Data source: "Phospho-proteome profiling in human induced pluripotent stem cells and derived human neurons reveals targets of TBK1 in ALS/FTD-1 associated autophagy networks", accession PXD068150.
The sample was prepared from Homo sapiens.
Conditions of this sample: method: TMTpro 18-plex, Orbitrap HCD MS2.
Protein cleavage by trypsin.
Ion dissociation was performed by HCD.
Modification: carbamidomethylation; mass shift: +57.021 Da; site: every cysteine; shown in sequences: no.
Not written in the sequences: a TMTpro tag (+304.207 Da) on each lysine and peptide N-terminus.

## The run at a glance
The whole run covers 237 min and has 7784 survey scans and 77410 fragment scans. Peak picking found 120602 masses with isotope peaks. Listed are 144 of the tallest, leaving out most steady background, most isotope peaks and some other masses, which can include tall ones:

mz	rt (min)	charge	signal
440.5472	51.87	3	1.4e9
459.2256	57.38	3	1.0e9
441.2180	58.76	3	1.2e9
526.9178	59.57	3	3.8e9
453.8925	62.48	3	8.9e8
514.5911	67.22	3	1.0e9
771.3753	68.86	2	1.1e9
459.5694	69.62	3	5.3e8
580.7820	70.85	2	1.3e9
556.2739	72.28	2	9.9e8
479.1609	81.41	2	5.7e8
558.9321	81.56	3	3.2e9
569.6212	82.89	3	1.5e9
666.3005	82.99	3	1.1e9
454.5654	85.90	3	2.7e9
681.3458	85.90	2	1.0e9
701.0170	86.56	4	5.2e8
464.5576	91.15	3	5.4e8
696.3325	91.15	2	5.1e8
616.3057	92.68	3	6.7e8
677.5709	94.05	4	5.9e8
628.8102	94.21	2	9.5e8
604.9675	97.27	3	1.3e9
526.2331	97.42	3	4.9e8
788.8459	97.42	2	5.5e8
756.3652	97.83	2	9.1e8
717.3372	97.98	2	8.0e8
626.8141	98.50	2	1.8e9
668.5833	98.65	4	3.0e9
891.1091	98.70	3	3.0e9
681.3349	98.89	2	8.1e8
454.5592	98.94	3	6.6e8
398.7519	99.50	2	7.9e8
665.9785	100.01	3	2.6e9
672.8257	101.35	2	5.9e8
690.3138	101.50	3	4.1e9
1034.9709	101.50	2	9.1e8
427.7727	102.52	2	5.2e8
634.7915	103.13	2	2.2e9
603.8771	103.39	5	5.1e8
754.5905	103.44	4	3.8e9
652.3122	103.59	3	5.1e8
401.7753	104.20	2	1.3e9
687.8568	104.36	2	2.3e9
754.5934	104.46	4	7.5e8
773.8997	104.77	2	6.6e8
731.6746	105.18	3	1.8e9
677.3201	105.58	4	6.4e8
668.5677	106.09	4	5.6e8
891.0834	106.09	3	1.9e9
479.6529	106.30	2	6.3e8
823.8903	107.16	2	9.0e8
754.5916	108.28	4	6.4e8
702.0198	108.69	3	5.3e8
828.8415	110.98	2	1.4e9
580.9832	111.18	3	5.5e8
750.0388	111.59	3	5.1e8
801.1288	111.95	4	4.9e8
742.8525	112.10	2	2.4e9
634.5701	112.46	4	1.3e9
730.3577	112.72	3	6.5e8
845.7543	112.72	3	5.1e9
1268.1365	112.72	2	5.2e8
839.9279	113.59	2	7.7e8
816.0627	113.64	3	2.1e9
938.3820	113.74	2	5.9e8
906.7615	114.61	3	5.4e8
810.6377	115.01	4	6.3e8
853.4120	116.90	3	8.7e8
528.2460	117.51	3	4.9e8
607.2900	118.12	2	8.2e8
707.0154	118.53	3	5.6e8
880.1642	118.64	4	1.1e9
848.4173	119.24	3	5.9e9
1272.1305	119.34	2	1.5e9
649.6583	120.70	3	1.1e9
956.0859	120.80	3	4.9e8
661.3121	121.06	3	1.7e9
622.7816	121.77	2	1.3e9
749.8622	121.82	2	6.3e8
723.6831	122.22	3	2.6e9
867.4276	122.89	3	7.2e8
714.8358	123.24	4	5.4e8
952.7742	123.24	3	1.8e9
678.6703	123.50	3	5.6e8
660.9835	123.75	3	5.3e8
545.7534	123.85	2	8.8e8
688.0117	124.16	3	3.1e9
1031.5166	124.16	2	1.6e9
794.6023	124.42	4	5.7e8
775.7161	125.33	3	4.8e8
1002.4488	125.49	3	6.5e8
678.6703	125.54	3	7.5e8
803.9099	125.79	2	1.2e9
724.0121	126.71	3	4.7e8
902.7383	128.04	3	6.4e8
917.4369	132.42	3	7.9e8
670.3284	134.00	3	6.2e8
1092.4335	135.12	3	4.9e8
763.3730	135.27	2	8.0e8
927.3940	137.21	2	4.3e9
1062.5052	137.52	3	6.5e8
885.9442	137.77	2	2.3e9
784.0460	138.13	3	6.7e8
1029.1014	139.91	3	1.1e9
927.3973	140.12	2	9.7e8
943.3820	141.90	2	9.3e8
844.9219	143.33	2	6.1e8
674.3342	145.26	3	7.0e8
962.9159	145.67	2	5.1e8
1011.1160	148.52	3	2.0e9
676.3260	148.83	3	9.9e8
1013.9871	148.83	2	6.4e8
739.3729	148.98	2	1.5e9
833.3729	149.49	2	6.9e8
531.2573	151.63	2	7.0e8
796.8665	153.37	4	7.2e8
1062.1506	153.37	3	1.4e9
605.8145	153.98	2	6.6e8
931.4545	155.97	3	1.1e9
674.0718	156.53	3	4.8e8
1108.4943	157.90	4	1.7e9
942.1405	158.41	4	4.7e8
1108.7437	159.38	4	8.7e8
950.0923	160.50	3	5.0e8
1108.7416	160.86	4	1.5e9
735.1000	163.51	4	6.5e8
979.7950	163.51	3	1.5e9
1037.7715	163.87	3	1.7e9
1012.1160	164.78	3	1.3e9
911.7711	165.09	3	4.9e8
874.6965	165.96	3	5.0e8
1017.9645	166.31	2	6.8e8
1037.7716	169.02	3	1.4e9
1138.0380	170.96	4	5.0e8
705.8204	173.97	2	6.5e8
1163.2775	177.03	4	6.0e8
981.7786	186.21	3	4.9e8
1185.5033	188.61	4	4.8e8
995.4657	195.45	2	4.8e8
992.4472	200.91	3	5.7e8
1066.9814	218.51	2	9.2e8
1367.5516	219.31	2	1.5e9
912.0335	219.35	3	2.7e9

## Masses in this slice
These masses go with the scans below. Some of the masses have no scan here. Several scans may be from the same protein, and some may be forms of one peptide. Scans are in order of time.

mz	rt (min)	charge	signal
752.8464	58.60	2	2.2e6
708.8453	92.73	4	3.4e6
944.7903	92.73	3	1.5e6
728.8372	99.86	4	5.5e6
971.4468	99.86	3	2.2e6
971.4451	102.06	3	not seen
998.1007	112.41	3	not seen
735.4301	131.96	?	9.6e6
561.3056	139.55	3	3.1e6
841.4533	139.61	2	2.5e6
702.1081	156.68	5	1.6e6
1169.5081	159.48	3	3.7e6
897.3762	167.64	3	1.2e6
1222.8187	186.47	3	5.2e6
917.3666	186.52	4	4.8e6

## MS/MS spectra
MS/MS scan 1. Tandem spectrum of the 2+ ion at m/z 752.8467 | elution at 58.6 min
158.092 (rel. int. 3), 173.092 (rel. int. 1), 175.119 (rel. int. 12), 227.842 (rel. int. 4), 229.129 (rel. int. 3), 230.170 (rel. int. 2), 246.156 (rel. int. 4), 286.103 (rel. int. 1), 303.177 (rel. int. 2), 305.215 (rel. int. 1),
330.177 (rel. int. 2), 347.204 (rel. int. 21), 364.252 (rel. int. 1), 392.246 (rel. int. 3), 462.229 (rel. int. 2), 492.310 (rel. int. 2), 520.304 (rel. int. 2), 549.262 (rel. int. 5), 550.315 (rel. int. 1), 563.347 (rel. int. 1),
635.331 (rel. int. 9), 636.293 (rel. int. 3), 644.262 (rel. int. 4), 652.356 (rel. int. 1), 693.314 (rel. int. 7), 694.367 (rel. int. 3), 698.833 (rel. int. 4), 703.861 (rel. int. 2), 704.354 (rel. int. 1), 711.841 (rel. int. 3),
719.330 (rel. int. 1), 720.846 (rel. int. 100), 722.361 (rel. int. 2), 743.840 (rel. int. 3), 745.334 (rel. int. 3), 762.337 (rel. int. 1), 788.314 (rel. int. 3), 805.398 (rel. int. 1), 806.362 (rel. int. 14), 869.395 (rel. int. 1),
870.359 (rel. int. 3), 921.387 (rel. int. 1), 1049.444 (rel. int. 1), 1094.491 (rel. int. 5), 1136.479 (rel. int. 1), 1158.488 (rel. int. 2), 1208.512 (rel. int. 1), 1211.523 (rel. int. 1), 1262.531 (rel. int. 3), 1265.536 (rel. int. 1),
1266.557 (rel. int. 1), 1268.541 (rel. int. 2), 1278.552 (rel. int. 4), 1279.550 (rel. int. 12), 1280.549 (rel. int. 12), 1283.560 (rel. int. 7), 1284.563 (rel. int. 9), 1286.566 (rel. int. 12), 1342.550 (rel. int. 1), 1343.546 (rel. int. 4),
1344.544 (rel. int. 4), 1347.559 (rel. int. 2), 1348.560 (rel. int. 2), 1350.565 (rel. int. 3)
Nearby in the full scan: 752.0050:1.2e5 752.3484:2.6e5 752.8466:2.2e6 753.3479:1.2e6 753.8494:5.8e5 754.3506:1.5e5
What each peak is:
- 175.12: y1 +R
- 246.16: y2 +A
- 347.20: y3 +T
- 462.23: y4 +D
- 549.26: y5 +S
- 636.29: y6 +S
- 870.36: y8 +SM(+15.99)
- 392.25: b1 +S
- 520.30: b2 +Q
- 635.33: b3 +D
- 722.36: b4 +S
- 869.40: b5 +M(+15.99)
- 1158.49: b8 +SSD
- 158.09: y1-NH3
- 229.13: y2-NH3
- 330.18: y3-NH3
- 719.33: y7-CH4SO
- 806.36: y8-CH4SO
- 921.39: y9-CH4SO
- 1049.44: y10-CH4SO
- 704.35: b4-H2O
- 805.40: b5-CH4SO
- 1094.49: b8-CH4SO
- 364.25: a1
- 492.31: a2
- 694.37: a4
- 720.85: precursor-CH4SO 2+
- 743.84: precursor-H2O 2+
- 305.22: whole tag
Peptide: SQDSM(+15.99)SSDTAR
P(correct): 0.99
From: DNA replication licensing factor MCM3 (MCM3, P25205)

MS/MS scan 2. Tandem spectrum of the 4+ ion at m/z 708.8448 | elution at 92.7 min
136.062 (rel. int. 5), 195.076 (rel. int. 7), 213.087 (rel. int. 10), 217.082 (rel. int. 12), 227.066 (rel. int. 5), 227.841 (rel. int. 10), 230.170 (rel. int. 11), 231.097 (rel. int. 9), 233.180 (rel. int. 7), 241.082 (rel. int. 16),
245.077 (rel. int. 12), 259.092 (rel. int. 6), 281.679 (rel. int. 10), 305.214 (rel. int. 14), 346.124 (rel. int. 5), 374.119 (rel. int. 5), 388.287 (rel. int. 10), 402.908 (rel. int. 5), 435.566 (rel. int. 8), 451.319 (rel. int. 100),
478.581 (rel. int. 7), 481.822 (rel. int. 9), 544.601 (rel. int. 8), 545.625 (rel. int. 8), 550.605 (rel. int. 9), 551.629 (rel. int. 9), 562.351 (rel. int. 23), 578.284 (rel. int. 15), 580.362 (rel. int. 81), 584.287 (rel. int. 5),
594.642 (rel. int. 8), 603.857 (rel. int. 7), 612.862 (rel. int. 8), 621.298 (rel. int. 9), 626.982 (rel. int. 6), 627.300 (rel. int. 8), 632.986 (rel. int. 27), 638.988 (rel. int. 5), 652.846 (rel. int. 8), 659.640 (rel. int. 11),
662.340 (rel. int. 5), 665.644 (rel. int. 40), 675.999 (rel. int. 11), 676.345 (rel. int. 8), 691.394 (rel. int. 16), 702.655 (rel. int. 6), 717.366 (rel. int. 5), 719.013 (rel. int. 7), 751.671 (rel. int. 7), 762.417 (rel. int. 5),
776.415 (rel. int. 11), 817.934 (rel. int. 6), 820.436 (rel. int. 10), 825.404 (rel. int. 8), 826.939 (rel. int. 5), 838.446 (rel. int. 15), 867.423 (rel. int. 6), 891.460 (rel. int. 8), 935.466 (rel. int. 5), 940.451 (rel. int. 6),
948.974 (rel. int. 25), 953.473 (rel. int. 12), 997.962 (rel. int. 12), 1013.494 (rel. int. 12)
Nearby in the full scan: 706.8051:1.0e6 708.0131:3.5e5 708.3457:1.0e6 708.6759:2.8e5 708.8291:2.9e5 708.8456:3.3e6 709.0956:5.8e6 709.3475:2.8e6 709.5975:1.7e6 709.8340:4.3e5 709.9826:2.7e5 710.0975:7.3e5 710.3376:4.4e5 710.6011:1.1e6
What each peak is:
- 451.32: y1 +K
- 580.36: y2 +E
- 838.45: y4 +EE
- 953.47: y5 +D
- 652.85: b5 2+
- 435.57: b5 3+
- 717.37: b6 2+ +E
- 478.58: b6 3+
- 825.40: b8 2+ +SE
- 550.61: b8 3+
- 584.29: b9 3+ +T
- 940.45: b10 2+ +E
- 627.30: b10 3+
- 997.96: b11 2+ +D
- 665.64: b11 3+
- 751.67: b13 3+ +EE
- 562.35: y2-H2O
- 281.68: y2-H2O 2+
- 691.39: y3-H2O
- 820.44: y4-H2O
- 935.47: y5-H2O
- 481.82: b3-H3PO4 2+
- 603.86: b5-H3PO4 2+
- 776.42: b8-H3PO4 2+
- 826.94: b9-H3PO4 2+
- 891.46: b10-H3PO4 2+
- 948.97: b11-H3PO4 2+
- 1013.49: b12-H3PO4 2+
- 213.09: internal-ET-H2O
- 217.08: internal-ES
- 227.07: internal-ED-H2O
- 231.10: internal-ET
- 241.08: internal-EE-H2O
- 245.08: internal-ED
- 259.09: internal-EE
- 346.12: internal-ESE
- 374.12: internal-EDE
- 305.21: whole tag
Peptide: KRS(+79.97)EDESETEDEEEK
P(correct): 0.99
From: DNA replication licensing factor MCM3 (MCM3, P25205)

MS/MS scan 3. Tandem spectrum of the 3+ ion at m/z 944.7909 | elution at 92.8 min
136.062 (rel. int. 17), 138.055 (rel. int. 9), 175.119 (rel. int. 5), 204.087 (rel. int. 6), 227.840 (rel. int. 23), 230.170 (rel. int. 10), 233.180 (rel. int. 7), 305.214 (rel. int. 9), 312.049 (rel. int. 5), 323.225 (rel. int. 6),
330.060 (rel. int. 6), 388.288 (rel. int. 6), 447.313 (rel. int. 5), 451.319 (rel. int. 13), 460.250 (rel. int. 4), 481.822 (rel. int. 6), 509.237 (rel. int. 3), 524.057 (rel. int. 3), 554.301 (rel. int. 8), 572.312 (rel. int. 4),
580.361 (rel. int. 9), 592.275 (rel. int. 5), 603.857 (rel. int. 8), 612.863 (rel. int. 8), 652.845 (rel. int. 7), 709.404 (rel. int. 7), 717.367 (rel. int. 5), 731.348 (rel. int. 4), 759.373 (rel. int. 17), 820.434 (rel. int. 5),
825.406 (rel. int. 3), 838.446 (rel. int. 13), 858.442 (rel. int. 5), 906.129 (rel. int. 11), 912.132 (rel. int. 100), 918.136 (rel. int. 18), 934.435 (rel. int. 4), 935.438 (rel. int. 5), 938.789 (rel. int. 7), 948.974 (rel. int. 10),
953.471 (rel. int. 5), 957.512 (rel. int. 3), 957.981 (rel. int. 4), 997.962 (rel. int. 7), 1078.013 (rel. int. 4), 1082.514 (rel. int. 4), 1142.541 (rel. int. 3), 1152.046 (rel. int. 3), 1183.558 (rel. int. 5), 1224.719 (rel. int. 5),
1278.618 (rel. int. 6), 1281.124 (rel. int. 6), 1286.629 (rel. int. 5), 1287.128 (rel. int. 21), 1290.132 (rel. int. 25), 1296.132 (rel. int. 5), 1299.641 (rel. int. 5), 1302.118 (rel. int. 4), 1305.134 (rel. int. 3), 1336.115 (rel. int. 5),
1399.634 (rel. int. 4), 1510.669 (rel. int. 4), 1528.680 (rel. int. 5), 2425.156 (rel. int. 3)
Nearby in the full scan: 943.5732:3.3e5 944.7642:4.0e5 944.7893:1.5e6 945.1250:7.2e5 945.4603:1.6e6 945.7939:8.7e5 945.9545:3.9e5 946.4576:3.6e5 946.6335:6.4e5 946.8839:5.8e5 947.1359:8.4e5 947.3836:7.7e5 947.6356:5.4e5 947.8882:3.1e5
The same neutral mass as scan 2, in a different charge state and at about the same time. Recurring here: that scan's b5 2+, b6 2+, b8 2+, b11 2+, y1, y2, y4 and y5.
What each peak is:
- 451.32: y1 +K
- 580.36: y2 +E
- 709.40: y3 +E
- 838.45: y4 +E
- 953.47: y5 +D
- 1082.51: y6 +E
- 1183.56: y7 +T
- 1399.63: y9 +SE
- 1528.68: y10 +E
- 447.31: b2 2+ +KR
- 652.85: b5 2+ +S(+79.97)ED
- 717.37: b6 2+ +E
- 825.41: b8 2+ +SE
- 997.96: b11 2+ +TED
- 820.43: y4-H2O
- 1510.67: y10-H2O
- 481.82: b3-H3PO4 2+
- 603.86: b5-H3PO4 2+
- 948.97: b11-H3PO4 2+
- 1078.01: b13-H3PO4 2+
- 1142.54: b14-H3PO4 2+
- 912.13: precursor-H3PO4 3+
- 938.79: precursor-H2O 3+
- 305.21: whole tag
Peptide: KRS(+79.97)EDESETEDEEEK
P(correct): 0.99
From: DNA replication licensing factor MCM3 (MCM3, P25205)

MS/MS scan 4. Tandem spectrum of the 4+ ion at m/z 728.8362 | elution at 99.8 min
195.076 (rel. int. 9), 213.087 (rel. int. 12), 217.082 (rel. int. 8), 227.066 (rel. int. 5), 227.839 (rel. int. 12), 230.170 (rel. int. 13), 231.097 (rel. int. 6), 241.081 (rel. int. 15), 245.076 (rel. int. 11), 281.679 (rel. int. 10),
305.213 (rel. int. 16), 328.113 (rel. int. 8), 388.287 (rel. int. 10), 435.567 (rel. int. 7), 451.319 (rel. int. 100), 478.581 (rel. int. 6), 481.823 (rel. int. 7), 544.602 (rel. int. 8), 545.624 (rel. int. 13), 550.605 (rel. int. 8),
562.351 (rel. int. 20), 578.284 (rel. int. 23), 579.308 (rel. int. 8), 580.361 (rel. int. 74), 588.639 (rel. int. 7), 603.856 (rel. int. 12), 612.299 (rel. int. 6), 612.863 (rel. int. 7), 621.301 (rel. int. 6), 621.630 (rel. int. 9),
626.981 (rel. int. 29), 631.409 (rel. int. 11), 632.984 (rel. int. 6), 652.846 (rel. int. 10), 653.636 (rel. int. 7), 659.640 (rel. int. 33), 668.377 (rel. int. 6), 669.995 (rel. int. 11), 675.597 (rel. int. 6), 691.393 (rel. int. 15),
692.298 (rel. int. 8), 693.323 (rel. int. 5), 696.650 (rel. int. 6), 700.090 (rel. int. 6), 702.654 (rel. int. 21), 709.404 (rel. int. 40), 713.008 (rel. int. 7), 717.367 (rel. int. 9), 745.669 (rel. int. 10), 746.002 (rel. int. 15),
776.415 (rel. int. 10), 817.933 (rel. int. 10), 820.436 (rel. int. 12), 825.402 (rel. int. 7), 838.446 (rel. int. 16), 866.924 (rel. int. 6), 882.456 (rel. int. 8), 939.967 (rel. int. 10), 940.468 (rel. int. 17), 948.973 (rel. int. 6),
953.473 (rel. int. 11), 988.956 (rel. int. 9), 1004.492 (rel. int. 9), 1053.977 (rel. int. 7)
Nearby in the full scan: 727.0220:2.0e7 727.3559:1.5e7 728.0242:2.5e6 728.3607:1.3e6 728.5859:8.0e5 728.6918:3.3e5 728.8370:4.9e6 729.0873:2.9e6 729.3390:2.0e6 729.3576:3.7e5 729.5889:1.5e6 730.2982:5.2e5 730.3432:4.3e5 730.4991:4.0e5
Against scan 3, the neutral mass is about 79.96 Da heavier. Recurring here: that scan's b5 2+, b6 2+, b8 2+, y1, y2, y3, y4 and y5.
What each peak is:
- 451.32: y1 +K
- 580.36: y2 +E
- 709.40: y3 +E
- 838.45: y4 +E
- 953.47: y5 +D
- 652.85: b5 2+
- 435.57: b5 3+
- 717.37: b6 2+ +E
- 478.58: b6 3+
- 825.40: b8 2+ +SE
- 550.61: b8 3+
- 692.30: b11 3+ +T(+79.97)ED
- 562.35: y2-H2O
- 281.68: y2-H2O 2+
- 691.39: y3-H2O
- 820.44: y4-H2O
- 481.82: b3-H3PO4 2+
- 603.86: b5-H3PO4 2+
- 668.38: b6-H3PO4 2+
- 776.42: b8-H3PO4 2+
- 866.92: b9-H3PO4 2+
- 988.96: b11-H3PO4 2+
- 217.08: internal-ES
- 227.07: internal-ED-H2O
- 245.08: internal-ED
- 305.21: whole tag
Peptide: KRS(+79.97)EDESET(+79.97)EDEEEK
P(correct): 0.95
From: DNA replication licensing factor MCM3 (MCM3, P25205)

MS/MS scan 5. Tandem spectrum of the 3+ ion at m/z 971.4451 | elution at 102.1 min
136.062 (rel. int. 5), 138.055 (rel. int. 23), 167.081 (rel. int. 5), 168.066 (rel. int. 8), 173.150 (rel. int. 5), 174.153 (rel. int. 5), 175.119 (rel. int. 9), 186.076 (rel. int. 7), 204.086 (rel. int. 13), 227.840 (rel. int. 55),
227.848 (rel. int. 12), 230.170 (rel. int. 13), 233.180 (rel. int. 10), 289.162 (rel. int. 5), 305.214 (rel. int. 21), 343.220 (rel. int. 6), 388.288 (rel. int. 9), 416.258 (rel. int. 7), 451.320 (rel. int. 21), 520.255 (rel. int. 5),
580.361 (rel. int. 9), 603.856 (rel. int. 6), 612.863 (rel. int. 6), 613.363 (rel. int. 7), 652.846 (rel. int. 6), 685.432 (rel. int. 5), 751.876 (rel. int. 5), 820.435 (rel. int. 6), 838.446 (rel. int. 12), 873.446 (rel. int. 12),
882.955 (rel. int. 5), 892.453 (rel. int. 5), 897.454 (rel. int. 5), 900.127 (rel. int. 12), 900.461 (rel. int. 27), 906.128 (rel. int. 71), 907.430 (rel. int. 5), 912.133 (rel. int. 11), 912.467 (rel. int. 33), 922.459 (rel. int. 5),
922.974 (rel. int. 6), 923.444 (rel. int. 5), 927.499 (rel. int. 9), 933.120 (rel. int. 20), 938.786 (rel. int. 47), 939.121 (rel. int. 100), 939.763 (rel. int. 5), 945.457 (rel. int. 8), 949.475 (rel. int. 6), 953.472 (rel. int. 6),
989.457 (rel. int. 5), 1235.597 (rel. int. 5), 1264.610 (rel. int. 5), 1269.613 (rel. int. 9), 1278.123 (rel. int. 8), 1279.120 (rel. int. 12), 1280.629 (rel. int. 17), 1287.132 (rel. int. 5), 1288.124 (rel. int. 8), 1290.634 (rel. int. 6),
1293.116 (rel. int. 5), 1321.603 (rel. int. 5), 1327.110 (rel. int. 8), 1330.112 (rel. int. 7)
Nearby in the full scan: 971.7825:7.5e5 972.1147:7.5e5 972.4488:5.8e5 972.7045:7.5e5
The same neutral mass as scan 4, at another charge, but 2 min later. A modification may sit on another residue here, which would move the fragments between the two sites. The peaks in common include scan 4's b5 2+, y1, y2, y4 and y5.
What each peak is:
- 451.32: y1 +K
- 580.36: y2 +E
- 838.45: y4 +EE
- 953.47: y5 +D
- 652.85: b5 2+
- 820.44: y4-H2O
- 603.86: b5-H3PO4 2+
- 751.88: b7-H3PO4 2+
- 938.79: precursor-H3PO4 3+
- 305.21: whole tag
- 939.12: precursor-H3PO4 3+ M+1
Peptide: KRS(+79.97)EDES(+79.97)ETEDEEEK
P(correct): 0.90
From: DNA replication licensing factor MCM3 (MCM3, P25205)

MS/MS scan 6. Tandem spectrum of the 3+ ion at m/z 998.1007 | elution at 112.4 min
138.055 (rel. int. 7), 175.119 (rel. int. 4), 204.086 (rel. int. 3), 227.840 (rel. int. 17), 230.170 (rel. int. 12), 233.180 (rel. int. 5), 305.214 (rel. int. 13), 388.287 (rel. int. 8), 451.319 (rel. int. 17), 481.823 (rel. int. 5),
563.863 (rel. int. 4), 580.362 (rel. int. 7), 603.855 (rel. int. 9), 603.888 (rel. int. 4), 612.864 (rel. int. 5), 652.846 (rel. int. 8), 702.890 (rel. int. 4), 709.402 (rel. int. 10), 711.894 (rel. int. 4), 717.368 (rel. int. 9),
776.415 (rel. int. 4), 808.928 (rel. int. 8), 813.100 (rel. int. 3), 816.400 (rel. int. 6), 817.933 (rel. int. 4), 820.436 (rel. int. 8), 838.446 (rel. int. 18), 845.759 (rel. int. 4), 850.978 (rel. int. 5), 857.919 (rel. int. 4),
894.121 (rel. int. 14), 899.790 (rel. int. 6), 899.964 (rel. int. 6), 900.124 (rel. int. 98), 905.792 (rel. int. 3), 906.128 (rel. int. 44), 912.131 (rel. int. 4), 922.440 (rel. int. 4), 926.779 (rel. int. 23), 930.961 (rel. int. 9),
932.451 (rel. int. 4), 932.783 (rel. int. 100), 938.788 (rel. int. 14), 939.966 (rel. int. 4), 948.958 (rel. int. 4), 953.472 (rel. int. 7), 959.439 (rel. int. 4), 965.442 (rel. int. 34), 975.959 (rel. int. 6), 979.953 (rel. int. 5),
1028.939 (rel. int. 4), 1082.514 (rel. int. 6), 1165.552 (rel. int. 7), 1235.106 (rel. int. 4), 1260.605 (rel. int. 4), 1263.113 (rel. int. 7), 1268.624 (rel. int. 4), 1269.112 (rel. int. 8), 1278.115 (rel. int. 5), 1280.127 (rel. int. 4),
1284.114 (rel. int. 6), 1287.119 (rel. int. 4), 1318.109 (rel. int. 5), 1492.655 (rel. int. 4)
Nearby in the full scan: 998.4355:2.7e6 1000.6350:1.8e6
Relative to scan 4, this peptide measures about 79.96 Da heavier. The peaks in common include scan 4's b5 2+, b6 2+, y1, y2, y3, y4 and y5.
What each peak is:
- 451.32: y1 +K
- 580.36: y2 +E
- 709.40: y3 +E
- 838.45: y4 +E
- 953.47: y5 +D
- 1082.51: y6 +E
- 652.85: b5 2+
- 717.37: b6 2+ +E
- 820.44: y4-H2O
- 1165.55: y7-H3PO4
- 481.82: b3-H3PO4 2+
- 603.86: b5-H3PO4 2+
- 816.40: b8-H3PO4 2+
- 1028.94: b11-H3PO4 2+
- 965.44: precursor-H3PO4 3+
- 305.21: whole tag
Peptide: KRS(+79.97)EDES(+79.97)ET(+79.97)EDEEEK
P(correct): 0.98
From: DNA replication licensing factor MCM3 (MCM3, P25205)

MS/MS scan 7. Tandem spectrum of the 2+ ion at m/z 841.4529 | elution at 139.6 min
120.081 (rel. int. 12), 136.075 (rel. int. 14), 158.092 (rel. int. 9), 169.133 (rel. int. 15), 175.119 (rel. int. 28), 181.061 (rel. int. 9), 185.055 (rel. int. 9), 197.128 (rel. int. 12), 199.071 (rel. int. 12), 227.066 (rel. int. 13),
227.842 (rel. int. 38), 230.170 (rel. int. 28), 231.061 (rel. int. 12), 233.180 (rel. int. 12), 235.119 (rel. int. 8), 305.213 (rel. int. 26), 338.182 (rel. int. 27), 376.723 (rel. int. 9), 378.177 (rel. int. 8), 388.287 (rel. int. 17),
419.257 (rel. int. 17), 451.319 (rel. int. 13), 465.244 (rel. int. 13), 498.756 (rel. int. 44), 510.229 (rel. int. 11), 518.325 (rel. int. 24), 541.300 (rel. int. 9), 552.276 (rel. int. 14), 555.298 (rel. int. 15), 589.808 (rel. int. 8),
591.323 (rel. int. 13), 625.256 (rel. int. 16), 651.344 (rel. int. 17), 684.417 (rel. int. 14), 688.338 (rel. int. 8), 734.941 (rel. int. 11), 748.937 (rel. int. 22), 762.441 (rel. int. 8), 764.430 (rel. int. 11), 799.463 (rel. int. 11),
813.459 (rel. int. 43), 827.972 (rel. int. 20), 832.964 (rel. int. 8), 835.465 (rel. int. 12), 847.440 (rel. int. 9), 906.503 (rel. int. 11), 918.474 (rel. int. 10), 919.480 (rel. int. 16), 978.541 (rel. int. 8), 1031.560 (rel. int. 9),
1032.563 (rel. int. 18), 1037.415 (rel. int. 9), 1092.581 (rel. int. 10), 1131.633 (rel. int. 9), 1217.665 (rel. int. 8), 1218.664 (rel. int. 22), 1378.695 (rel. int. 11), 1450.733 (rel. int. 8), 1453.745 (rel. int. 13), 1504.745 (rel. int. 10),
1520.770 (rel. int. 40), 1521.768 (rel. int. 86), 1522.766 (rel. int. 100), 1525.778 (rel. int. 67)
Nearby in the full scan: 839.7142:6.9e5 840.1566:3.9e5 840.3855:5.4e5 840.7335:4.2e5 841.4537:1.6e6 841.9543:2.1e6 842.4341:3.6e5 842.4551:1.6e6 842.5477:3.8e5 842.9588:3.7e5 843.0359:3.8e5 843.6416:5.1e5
What each peak is:
- 175.12: y1 +R
- 591.32: y5
- 847.44: y8 +AAN
- 918.47: y9 +A
- 1031.56: y10 +L
- 1217.67: y12 +SV
- 465.24: b1 +C
- 552.28: b2 +S
- 651.34: b3 +V
- 764.43: b4 +L
- 835.47: b5 +A
- 906.50: b6 +A
- 158.09: y1-NH3
- 378.18: y3-NH3
- 688.34: y6-NH3
- 136.08: Imm-Y
- 305.21: whole tag
Peptide: CSVLAAANPVYGR
P(correct): 0.99
From: DNA replication licensing factor MCM3 (MCM3, P25205)

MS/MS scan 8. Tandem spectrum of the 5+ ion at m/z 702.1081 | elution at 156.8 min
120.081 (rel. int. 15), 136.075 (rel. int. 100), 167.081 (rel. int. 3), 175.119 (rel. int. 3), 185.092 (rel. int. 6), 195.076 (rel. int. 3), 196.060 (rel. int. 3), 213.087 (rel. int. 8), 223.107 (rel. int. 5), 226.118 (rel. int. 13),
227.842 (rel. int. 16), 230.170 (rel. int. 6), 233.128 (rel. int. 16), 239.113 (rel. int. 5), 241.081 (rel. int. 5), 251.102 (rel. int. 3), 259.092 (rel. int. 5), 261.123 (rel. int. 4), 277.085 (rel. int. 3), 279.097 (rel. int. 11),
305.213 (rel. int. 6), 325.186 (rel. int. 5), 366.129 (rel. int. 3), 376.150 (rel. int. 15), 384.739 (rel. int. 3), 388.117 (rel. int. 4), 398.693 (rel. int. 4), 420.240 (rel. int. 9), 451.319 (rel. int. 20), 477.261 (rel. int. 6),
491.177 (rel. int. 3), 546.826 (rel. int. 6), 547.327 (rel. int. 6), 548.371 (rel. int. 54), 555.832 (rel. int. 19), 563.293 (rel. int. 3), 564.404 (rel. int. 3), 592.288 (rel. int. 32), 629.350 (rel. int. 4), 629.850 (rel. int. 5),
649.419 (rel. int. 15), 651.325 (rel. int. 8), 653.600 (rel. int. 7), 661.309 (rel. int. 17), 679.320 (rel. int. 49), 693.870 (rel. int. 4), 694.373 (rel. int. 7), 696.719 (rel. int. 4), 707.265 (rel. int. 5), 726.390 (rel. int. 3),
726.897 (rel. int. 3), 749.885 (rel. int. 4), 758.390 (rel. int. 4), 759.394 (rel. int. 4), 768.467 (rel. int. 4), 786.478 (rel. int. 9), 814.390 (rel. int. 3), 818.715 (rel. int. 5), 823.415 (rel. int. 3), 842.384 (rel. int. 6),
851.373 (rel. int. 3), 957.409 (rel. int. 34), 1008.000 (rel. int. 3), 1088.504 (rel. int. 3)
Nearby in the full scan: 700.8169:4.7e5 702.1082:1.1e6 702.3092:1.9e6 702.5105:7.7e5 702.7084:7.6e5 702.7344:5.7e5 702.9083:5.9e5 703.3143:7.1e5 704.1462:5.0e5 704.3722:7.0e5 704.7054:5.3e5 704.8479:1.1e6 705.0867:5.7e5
What each peak is:
- 451.32: y1 +K
- 548.37: y2 +P
- 649.42: y3 +T
- 786.48: y4 +H
- 555.83: y7 2+ +PQV
- 629.35: y8 2+ +M(+15.99)
- 693.87: y9 2+ +E
- 758.39: y10 2+ +E
- 420.24: b1 +D
- 477.26: b2 +G
- 592.29: b3 +D
- 679.32: b4 +S
- 842.38: b5 +Y
- 957.41: b6 +D
- 768.47: y4-H2O
- 384.74: y4-H2O 2+
- 546.83: y7-H2O 2+
- 726.39: y10-CH4SO 2+
- 749.89: y10-NH3 2+
- 661.31: b4-H2O
- 651.33: a4
- 814.39: a5
- 185.09: internal-DP-CO
- 213.09: internal-DP
- 223.11: internal-SY-CO
- 226.12: internal-PQ
- 233.13: internal-PY-CO
- 239.11: internal-HT
- 241.08: internal-EE-H2O
- 251.10: internal-SY
- 259.09: internal-EE
- 261.12: internal-PY
- 277.09: internal-EM(+15.99)
- 279.10: internal-YD
- 325.19: internal-PQV
- 366.13: internal-DSY
- 376.15: internal-YDP
- 491.18: internal-DPYD
- 563.29: internal-PQVHT
- 120.08: Imm-F
- 136.08: Imm-Y
- 305.21: whole tag
- 547.33: y7-H2O 2+ M+1
- 629.85: y8 2+ M+1
- 694.37: y9 2+ M+1
- 726.90: y10-CH4SO 2+ M+1
Peptide: DGDSYDPYDFS(+79.97)DTEEEM(+15.99)PQVHTPK
P(correct): 0.55
Other contenders: DGDSYDPYDFSDT(+79.97)EEEM(+15.99)PQVHTPK (confidence 0.20); DGDSYDPY(+79.97)DFSDTEEEM(+15.99)PQVHTPK (confidence 0.20)
From: DNA replication licensing factor MCM3 (MCM3, P25205)

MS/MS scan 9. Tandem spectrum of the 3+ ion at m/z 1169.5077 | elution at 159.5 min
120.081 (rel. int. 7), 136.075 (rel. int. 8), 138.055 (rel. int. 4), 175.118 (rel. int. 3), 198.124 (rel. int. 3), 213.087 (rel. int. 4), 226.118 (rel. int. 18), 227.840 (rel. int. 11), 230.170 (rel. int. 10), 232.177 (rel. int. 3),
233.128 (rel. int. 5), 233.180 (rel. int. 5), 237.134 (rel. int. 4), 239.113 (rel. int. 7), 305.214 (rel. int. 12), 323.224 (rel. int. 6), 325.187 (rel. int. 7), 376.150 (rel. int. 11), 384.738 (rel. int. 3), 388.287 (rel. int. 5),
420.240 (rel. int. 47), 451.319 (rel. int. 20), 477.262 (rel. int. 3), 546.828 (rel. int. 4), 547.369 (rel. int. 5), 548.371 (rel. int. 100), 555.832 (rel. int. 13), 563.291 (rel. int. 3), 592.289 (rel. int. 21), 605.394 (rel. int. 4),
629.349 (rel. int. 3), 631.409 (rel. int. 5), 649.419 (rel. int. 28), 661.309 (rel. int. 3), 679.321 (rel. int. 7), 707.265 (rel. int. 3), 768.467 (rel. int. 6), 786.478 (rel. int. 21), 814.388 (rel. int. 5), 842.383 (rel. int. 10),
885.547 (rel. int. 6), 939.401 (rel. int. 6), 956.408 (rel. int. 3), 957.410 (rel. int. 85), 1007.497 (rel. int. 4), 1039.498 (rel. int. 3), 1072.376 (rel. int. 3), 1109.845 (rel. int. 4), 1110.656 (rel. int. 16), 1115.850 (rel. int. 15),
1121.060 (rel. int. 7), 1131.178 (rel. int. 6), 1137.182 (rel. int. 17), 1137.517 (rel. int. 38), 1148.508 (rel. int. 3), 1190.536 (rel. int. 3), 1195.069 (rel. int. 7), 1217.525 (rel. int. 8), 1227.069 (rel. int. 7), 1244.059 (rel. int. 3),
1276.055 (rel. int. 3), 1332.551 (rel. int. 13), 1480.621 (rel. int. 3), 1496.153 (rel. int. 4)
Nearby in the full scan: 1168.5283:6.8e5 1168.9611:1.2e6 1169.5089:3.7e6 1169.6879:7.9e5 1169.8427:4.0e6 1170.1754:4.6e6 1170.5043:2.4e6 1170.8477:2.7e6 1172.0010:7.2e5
What each peak is:
- 451.32: y1 +K
- 548.37: y2 +P
- 649.42: y3 +T
- 786.48: y4 +H
- 885.55: y5 +V
- 1110.66: y7 +PQ
- 555.83: y7 2+
- 629.35: y8 2+ +M(+15.99)
- 420.24: b1 +D
- 477.26: b2 +G
- 592.29: b3 +D
- 679.32: b4 +S
- 842.38: b5 +Y
- 957.41: b6 +D
- 1217.53: b8 +PY
- 1332.55: b9 +D
- 631.41: y3-H2O
- 768.47: y4-H2O
- 384.74: y4-H2O 2+
- 546.83: y7-H2O 2+
- 661.31: b4-H2O
- 939.40: b6-H2O
- 814.39: a5
- 198.12: internal-PQ-CO
- 213.09: internal-DP
- 226.12: internal-PQ
- 237.13: internal-VH
- 239.11: internal-HT
- 325.19: internal-PQV
- 376.15: internal-YDP
- 563.29: internal-PQVHT
- 120.08: Imm-F
- 136.08: Imm-Y
- 305.21: whole tag
Peptide: DGDSYDPYDFS(+79.97)DTEEEM(+15.99)PQVHTPK
P(correct): 0.65
Other contenders: DGDSYDPYDFSDT(+79.97)EEEM(+15.99)PQVHTPK (confidence 0.35)
From: DNA replication licensing factor MCM3 (MCM3, P25205)

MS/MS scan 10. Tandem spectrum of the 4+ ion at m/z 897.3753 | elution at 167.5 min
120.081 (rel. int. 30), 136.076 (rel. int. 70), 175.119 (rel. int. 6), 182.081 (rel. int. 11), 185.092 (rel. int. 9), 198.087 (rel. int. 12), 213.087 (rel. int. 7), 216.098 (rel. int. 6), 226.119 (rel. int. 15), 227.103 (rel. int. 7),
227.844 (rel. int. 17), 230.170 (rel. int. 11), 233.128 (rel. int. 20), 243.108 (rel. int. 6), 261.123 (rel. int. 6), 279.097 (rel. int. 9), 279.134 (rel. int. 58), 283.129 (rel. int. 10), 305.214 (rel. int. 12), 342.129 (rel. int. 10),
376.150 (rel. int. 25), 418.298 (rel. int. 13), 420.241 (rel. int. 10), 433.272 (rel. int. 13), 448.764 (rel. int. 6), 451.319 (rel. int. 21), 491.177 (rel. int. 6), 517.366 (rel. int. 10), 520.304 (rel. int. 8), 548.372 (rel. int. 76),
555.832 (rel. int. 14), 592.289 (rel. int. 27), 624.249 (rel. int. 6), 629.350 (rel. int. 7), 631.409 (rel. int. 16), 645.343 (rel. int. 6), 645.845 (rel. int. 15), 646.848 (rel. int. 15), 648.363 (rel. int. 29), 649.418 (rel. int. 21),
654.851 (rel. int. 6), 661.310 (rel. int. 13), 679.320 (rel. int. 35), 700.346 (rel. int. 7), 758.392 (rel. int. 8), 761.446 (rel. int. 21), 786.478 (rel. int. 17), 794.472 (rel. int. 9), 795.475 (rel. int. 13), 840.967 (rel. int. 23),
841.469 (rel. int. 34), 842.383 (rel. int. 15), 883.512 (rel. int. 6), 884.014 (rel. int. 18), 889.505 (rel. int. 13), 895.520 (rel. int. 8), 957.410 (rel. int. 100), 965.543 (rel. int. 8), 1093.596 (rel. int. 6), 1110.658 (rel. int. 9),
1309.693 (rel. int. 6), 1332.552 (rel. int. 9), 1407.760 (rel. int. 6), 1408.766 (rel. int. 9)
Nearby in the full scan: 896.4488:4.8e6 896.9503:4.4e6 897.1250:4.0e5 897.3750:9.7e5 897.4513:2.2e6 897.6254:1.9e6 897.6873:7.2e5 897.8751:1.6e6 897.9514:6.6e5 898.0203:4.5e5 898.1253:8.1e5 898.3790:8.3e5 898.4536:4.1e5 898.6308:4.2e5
What each peak is:
- 451.32: y1 +K
- 548.37: y2 +P
- 649.42: y3 +T
- 786.48: y4 +H
- 1110.66: y7 +PQV
- 555.83: y7 2+
- 629.35: y8 2+ +M(+15.99)
- 758.39: y10 2+ +EE
- 420.24: b1 +D
- 592.29: b3 +GD
- 679.32: b4 +S
- 842.38: b5 +Y
- 957.41: b6 +D
- 1332.55: b9 +PYD
- 631.41: y3-H2O
- 661.31: b4-H2O
- 185.09: internal-DP-CO
- 213.09: internal-DP
- 226.12: internal-PQ
- 233.13: internal-PY-CO
- 261.12: internal-PY
- 279.10: internal-YD
- 376.15: internal-YDP
- 491.18: internal-DPYD
- 120.08: Imm-F
- 136.08: Imm-Y
- 305.21: whole tag
Peptide: DGDSYDPYDFS(+79.97)DT(+79.97)EEEM(+15.99)PQVHTPK
P(correct): 0.90
Other contenders: DGDSYDPY(+79.97)DFS(+79.97)DTEEEM(+15.99)PQVHTPK (confidence 0.05)
From: DNA replication licensing factor MCM3 (MCM3, P25205)

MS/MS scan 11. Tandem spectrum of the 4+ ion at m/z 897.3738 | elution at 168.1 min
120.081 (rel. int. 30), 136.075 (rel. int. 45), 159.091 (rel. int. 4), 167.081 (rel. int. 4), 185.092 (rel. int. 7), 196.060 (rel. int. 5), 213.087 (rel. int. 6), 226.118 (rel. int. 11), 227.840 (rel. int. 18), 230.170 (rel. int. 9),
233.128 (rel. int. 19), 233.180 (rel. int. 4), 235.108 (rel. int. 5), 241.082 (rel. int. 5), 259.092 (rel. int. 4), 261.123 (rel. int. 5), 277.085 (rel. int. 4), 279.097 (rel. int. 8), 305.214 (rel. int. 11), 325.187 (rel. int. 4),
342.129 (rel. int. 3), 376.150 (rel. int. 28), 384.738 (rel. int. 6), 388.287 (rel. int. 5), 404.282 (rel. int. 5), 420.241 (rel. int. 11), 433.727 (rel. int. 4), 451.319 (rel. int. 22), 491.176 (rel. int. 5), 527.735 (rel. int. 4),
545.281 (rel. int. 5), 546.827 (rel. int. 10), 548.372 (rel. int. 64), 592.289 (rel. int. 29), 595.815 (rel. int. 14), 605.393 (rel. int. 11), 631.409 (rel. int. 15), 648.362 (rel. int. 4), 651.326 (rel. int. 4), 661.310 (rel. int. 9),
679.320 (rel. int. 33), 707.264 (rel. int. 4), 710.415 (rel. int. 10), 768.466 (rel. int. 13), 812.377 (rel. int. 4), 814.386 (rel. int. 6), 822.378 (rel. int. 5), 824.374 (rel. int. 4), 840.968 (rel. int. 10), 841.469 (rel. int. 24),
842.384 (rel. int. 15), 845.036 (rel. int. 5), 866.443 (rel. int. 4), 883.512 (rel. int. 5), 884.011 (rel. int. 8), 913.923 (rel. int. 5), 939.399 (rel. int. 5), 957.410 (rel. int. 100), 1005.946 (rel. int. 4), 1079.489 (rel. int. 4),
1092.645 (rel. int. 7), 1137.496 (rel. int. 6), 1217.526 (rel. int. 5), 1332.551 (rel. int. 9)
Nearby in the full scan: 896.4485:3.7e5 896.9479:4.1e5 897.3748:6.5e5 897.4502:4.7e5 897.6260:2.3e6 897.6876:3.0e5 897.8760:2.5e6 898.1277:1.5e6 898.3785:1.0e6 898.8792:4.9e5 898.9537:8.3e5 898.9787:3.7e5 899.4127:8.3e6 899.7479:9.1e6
Same precursor as scan 10. A modification may sit on another residue here, which would move the fragments between the two sites. Recurring here: scan 10's b1, b3, b4, b5, b6, b9, y1 and y2.
What each peak is:
- 451.32: y1 +K
- 548.37: y2 +P
- 866.44: y4 +HT(+79.97)
- 433.73: y4 2+
- 595.82: y7 2+ +PQV
- 420.24: b1 +D
- 592.29: b3 +GD
- 679.32: b4 +S
- 842.38: b5 +Y
- 957.41: b6 +D
- 1217.53: b8 +PY
- 1332.55: b9 +D
- 631.41: y3-H3PO4
- 768.47: y4-H3PO4
- 384.74: y4-H3PO4 2+
- 1092.65: y7-H3PO4
- 546.83: y7-H3PO4 2+
- 661.31: b4-H2O
- 824.37: b5-H2O
- 939.40: b6-H2O
- 651.33: a4
- 814.39: a5
- 185.09: internal-DP-CO
- 213.09: internal-DP
- 226.12: internal-PQ
- 233.13: internal-PY-CO
- 241.08: internal-EE-H2O
- 259.09: internal-EE
- 261.12: internal-PY
- 277.09: internal-EM(+15.99)
- 279.10: internal-YD
- 325.19: internal-PQV
- 376.15: internal-YDP
- 491.18: internal-DPYD
- 120.08: Imm-F
- 136.08: Imm-Y
- 305.21: whole tag
Peptide: DGDSYDPYDFS(+79.97)DTEEEM(+15.99)PQVHT(+79.97)PK
P(correct): 0.65
Other contenders: DGDSYDPYDFSDT(+79.97)EEEM(+15.99)PQVHT(+79.97)PK (confidence 0.30)
From: DNA replication licensing factor MCM3 (MCM3, P25205)

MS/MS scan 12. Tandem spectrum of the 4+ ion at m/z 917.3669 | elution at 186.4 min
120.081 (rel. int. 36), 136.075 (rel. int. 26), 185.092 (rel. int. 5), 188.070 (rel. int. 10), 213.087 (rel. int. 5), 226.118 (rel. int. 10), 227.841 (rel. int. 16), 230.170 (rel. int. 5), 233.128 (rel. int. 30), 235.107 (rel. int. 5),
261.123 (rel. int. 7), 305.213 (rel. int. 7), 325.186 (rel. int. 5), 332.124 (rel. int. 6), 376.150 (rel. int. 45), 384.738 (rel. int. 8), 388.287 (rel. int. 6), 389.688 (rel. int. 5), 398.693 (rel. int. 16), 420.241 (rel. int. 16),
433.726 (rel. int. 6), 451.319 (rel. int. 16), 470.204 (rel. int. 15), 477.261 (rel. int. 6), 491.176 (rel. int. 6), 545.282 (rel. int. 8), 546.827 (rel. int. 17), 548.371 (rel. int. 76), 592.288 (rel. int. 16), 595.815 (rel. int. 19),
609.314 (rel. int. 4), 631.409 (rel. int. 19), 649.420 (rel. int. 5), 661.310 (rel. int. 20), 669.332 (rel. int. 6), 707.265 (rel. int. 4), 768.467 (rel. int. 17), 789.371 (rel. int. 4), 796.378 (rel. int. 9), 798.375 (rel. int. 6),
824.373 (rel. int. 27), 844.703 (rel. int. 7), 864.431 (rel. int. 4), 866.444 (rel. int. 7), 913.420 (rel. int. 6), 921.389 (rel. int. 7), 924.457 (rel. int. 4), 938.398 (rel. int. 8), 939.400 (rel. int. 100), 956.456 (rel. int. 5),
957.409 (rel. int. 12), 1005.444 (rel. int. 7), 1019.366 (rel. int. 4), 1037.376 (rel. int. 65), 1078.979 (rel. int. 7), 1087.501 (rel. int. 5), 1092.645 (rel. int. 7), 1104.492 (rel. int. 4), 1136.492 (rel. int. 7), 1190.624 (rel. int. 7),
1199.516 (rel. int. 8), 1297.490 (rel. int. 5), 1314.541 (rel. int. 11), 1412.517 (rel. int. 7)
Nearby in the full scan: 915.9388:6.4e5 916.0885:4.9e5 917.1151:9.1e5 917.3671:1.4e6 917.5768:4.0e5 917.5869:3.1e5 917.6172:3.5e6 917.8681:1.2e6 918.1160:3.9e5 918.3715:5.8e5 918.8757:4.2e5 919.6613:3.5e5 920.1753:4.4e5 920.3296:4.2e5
Relative to scan 10, the neutral mass is about 79.97 Da heavier. Shared peaks include that scan's b1, b3, y1 and y2. Moved by the same mass, divided by the ion's charge: scan 10's b6 to 1037.38, b9 to 1412.52, y4 to 866.44, y7 to 1190.62, y7 2+ to 595.82.
What each peak is:
- 451.32: y1 +K
- 548.37: y2 +P
- 866.44: y4 +HT(+79.97)
- 433.73: y4 2+
- 1190.62: y7 +PQV
- 595.82: y7 2+
- 669.33: y8 2+ +M(+15.99)
- 798.38: y10 2+ +EE
- 913.42: y12 2+ +TE
- 420.24: b1 +D
- 477.26: b2 +G
- 592.29: b3 +D
- 1037.38: b6 +S(+79.97)YD
- 1297.49: b8 +PY
- 1412.52: b9 +D
- 631.41: y3-H3PO4
- 768.47: y4-H3PO4
- 384.74: y4-H3PO4 2+
- 1092.65: y7-H3PO4
- 546.83: y7-H3PO4 2+
- 789.37: y10-H2O 2+
- 864.43: y12-H3PO4 2+
- 1005.44: y14-H3PO4 2+
- 1078.98: y15-H3PO4 2+
- 1136.49: y16-H3PO4 2+
- 661.31: b4-H3PO4
- 824.37: b5-H3PO4
- 939.40: b6-H3PO4
- 1019.37: b6-H2O
- 1199.52: b8-H3PO4
- 1314.54: b9-H3PO4
- 185.09: internal-DP-CO
- 213.09: internal-DP
- 226.12: internal-PQ
- 233.13: internal-PY-CO
- 261.12: internal-PY
- 325.19: internal-PQV
- 376.15: internal-YDP
- 491.18: internal-DPYD
- 120.08: Imm-F
- 136.08: Imm-Y
- 305.21: whole tag
Peptide: DGDS(+79.97)YDPYDFS(+79.97)DTEEEM(+15.99)PQVHT(+79.97)PK
P(correct): 0.98
From: DNA replication licensing factor MCM3 (MCM3, P25205)

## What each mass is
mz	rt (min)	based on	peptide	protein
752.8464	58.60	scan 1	SQDSM(+15.99)SSDTAR	MCM3
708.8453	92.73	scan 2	KRS(+79.97)EDESETEDEEEK	MCM3
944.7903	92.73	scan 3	KRS(+79.97)EDESETEDEEEK	MCM3
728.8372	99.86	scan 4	KRS(+79.97)EDESET(+79.97)EDEEEK	MCM3
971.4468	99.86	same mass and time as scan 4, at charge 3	KRS(+79.97)EDESET(+79.97)EDEEEK	MCM3
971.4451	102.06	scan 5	KRS(+79.97)EDES(+79.97)ETEDEEEK	MCM3
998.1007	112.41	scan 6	KRS(+79.97)EDES(+79.97)ET(+79.97)EDEEEK	MCM3
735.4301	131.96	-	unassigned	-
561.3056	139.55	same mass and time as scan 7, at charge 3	CSVLAAANPVYGR	MCM3
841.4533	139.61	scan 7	CSVLAAANPVYGR	MCM3
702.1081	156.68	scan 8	DGDSYDPYDFS(+79.97)DTEEEM(+15.99)PQVHTPK (site uncertain)	MCM3
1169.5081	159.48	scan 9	DGDSYDPYDFS(+79.97)DTEEEM(+15.99)PQVHTPK (site uncertain)	MCM3
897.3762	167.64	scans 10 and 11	DGDSYDPYDFS(+79.97)DT(+79.97)EEEM(+15.99)PQVHTPK (site uncertain)	MCM3
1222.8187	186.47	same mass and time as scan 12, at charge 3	DGDS(+79.97)YDPYDFS(+79.97)DTEEEM(+15.99)PQVHT(+79.97)PK	MCM3
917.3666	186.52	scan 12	DGDS(+79.97)YDPYDFS(+79.97)DTEEEM(+15.99)PQVHT(+79.97)PK	MCM3

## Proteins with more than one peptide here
- Scans 1, 2, 3, 4, 5, 6, 7, 8, 9, 10, 11 and 12: 4 peptides of DNA replication licensing factor MCM3 (MCM3, P25205). These scans cover residues 446-458, 599-609, 666-680 and 701-724 of its 808 residues.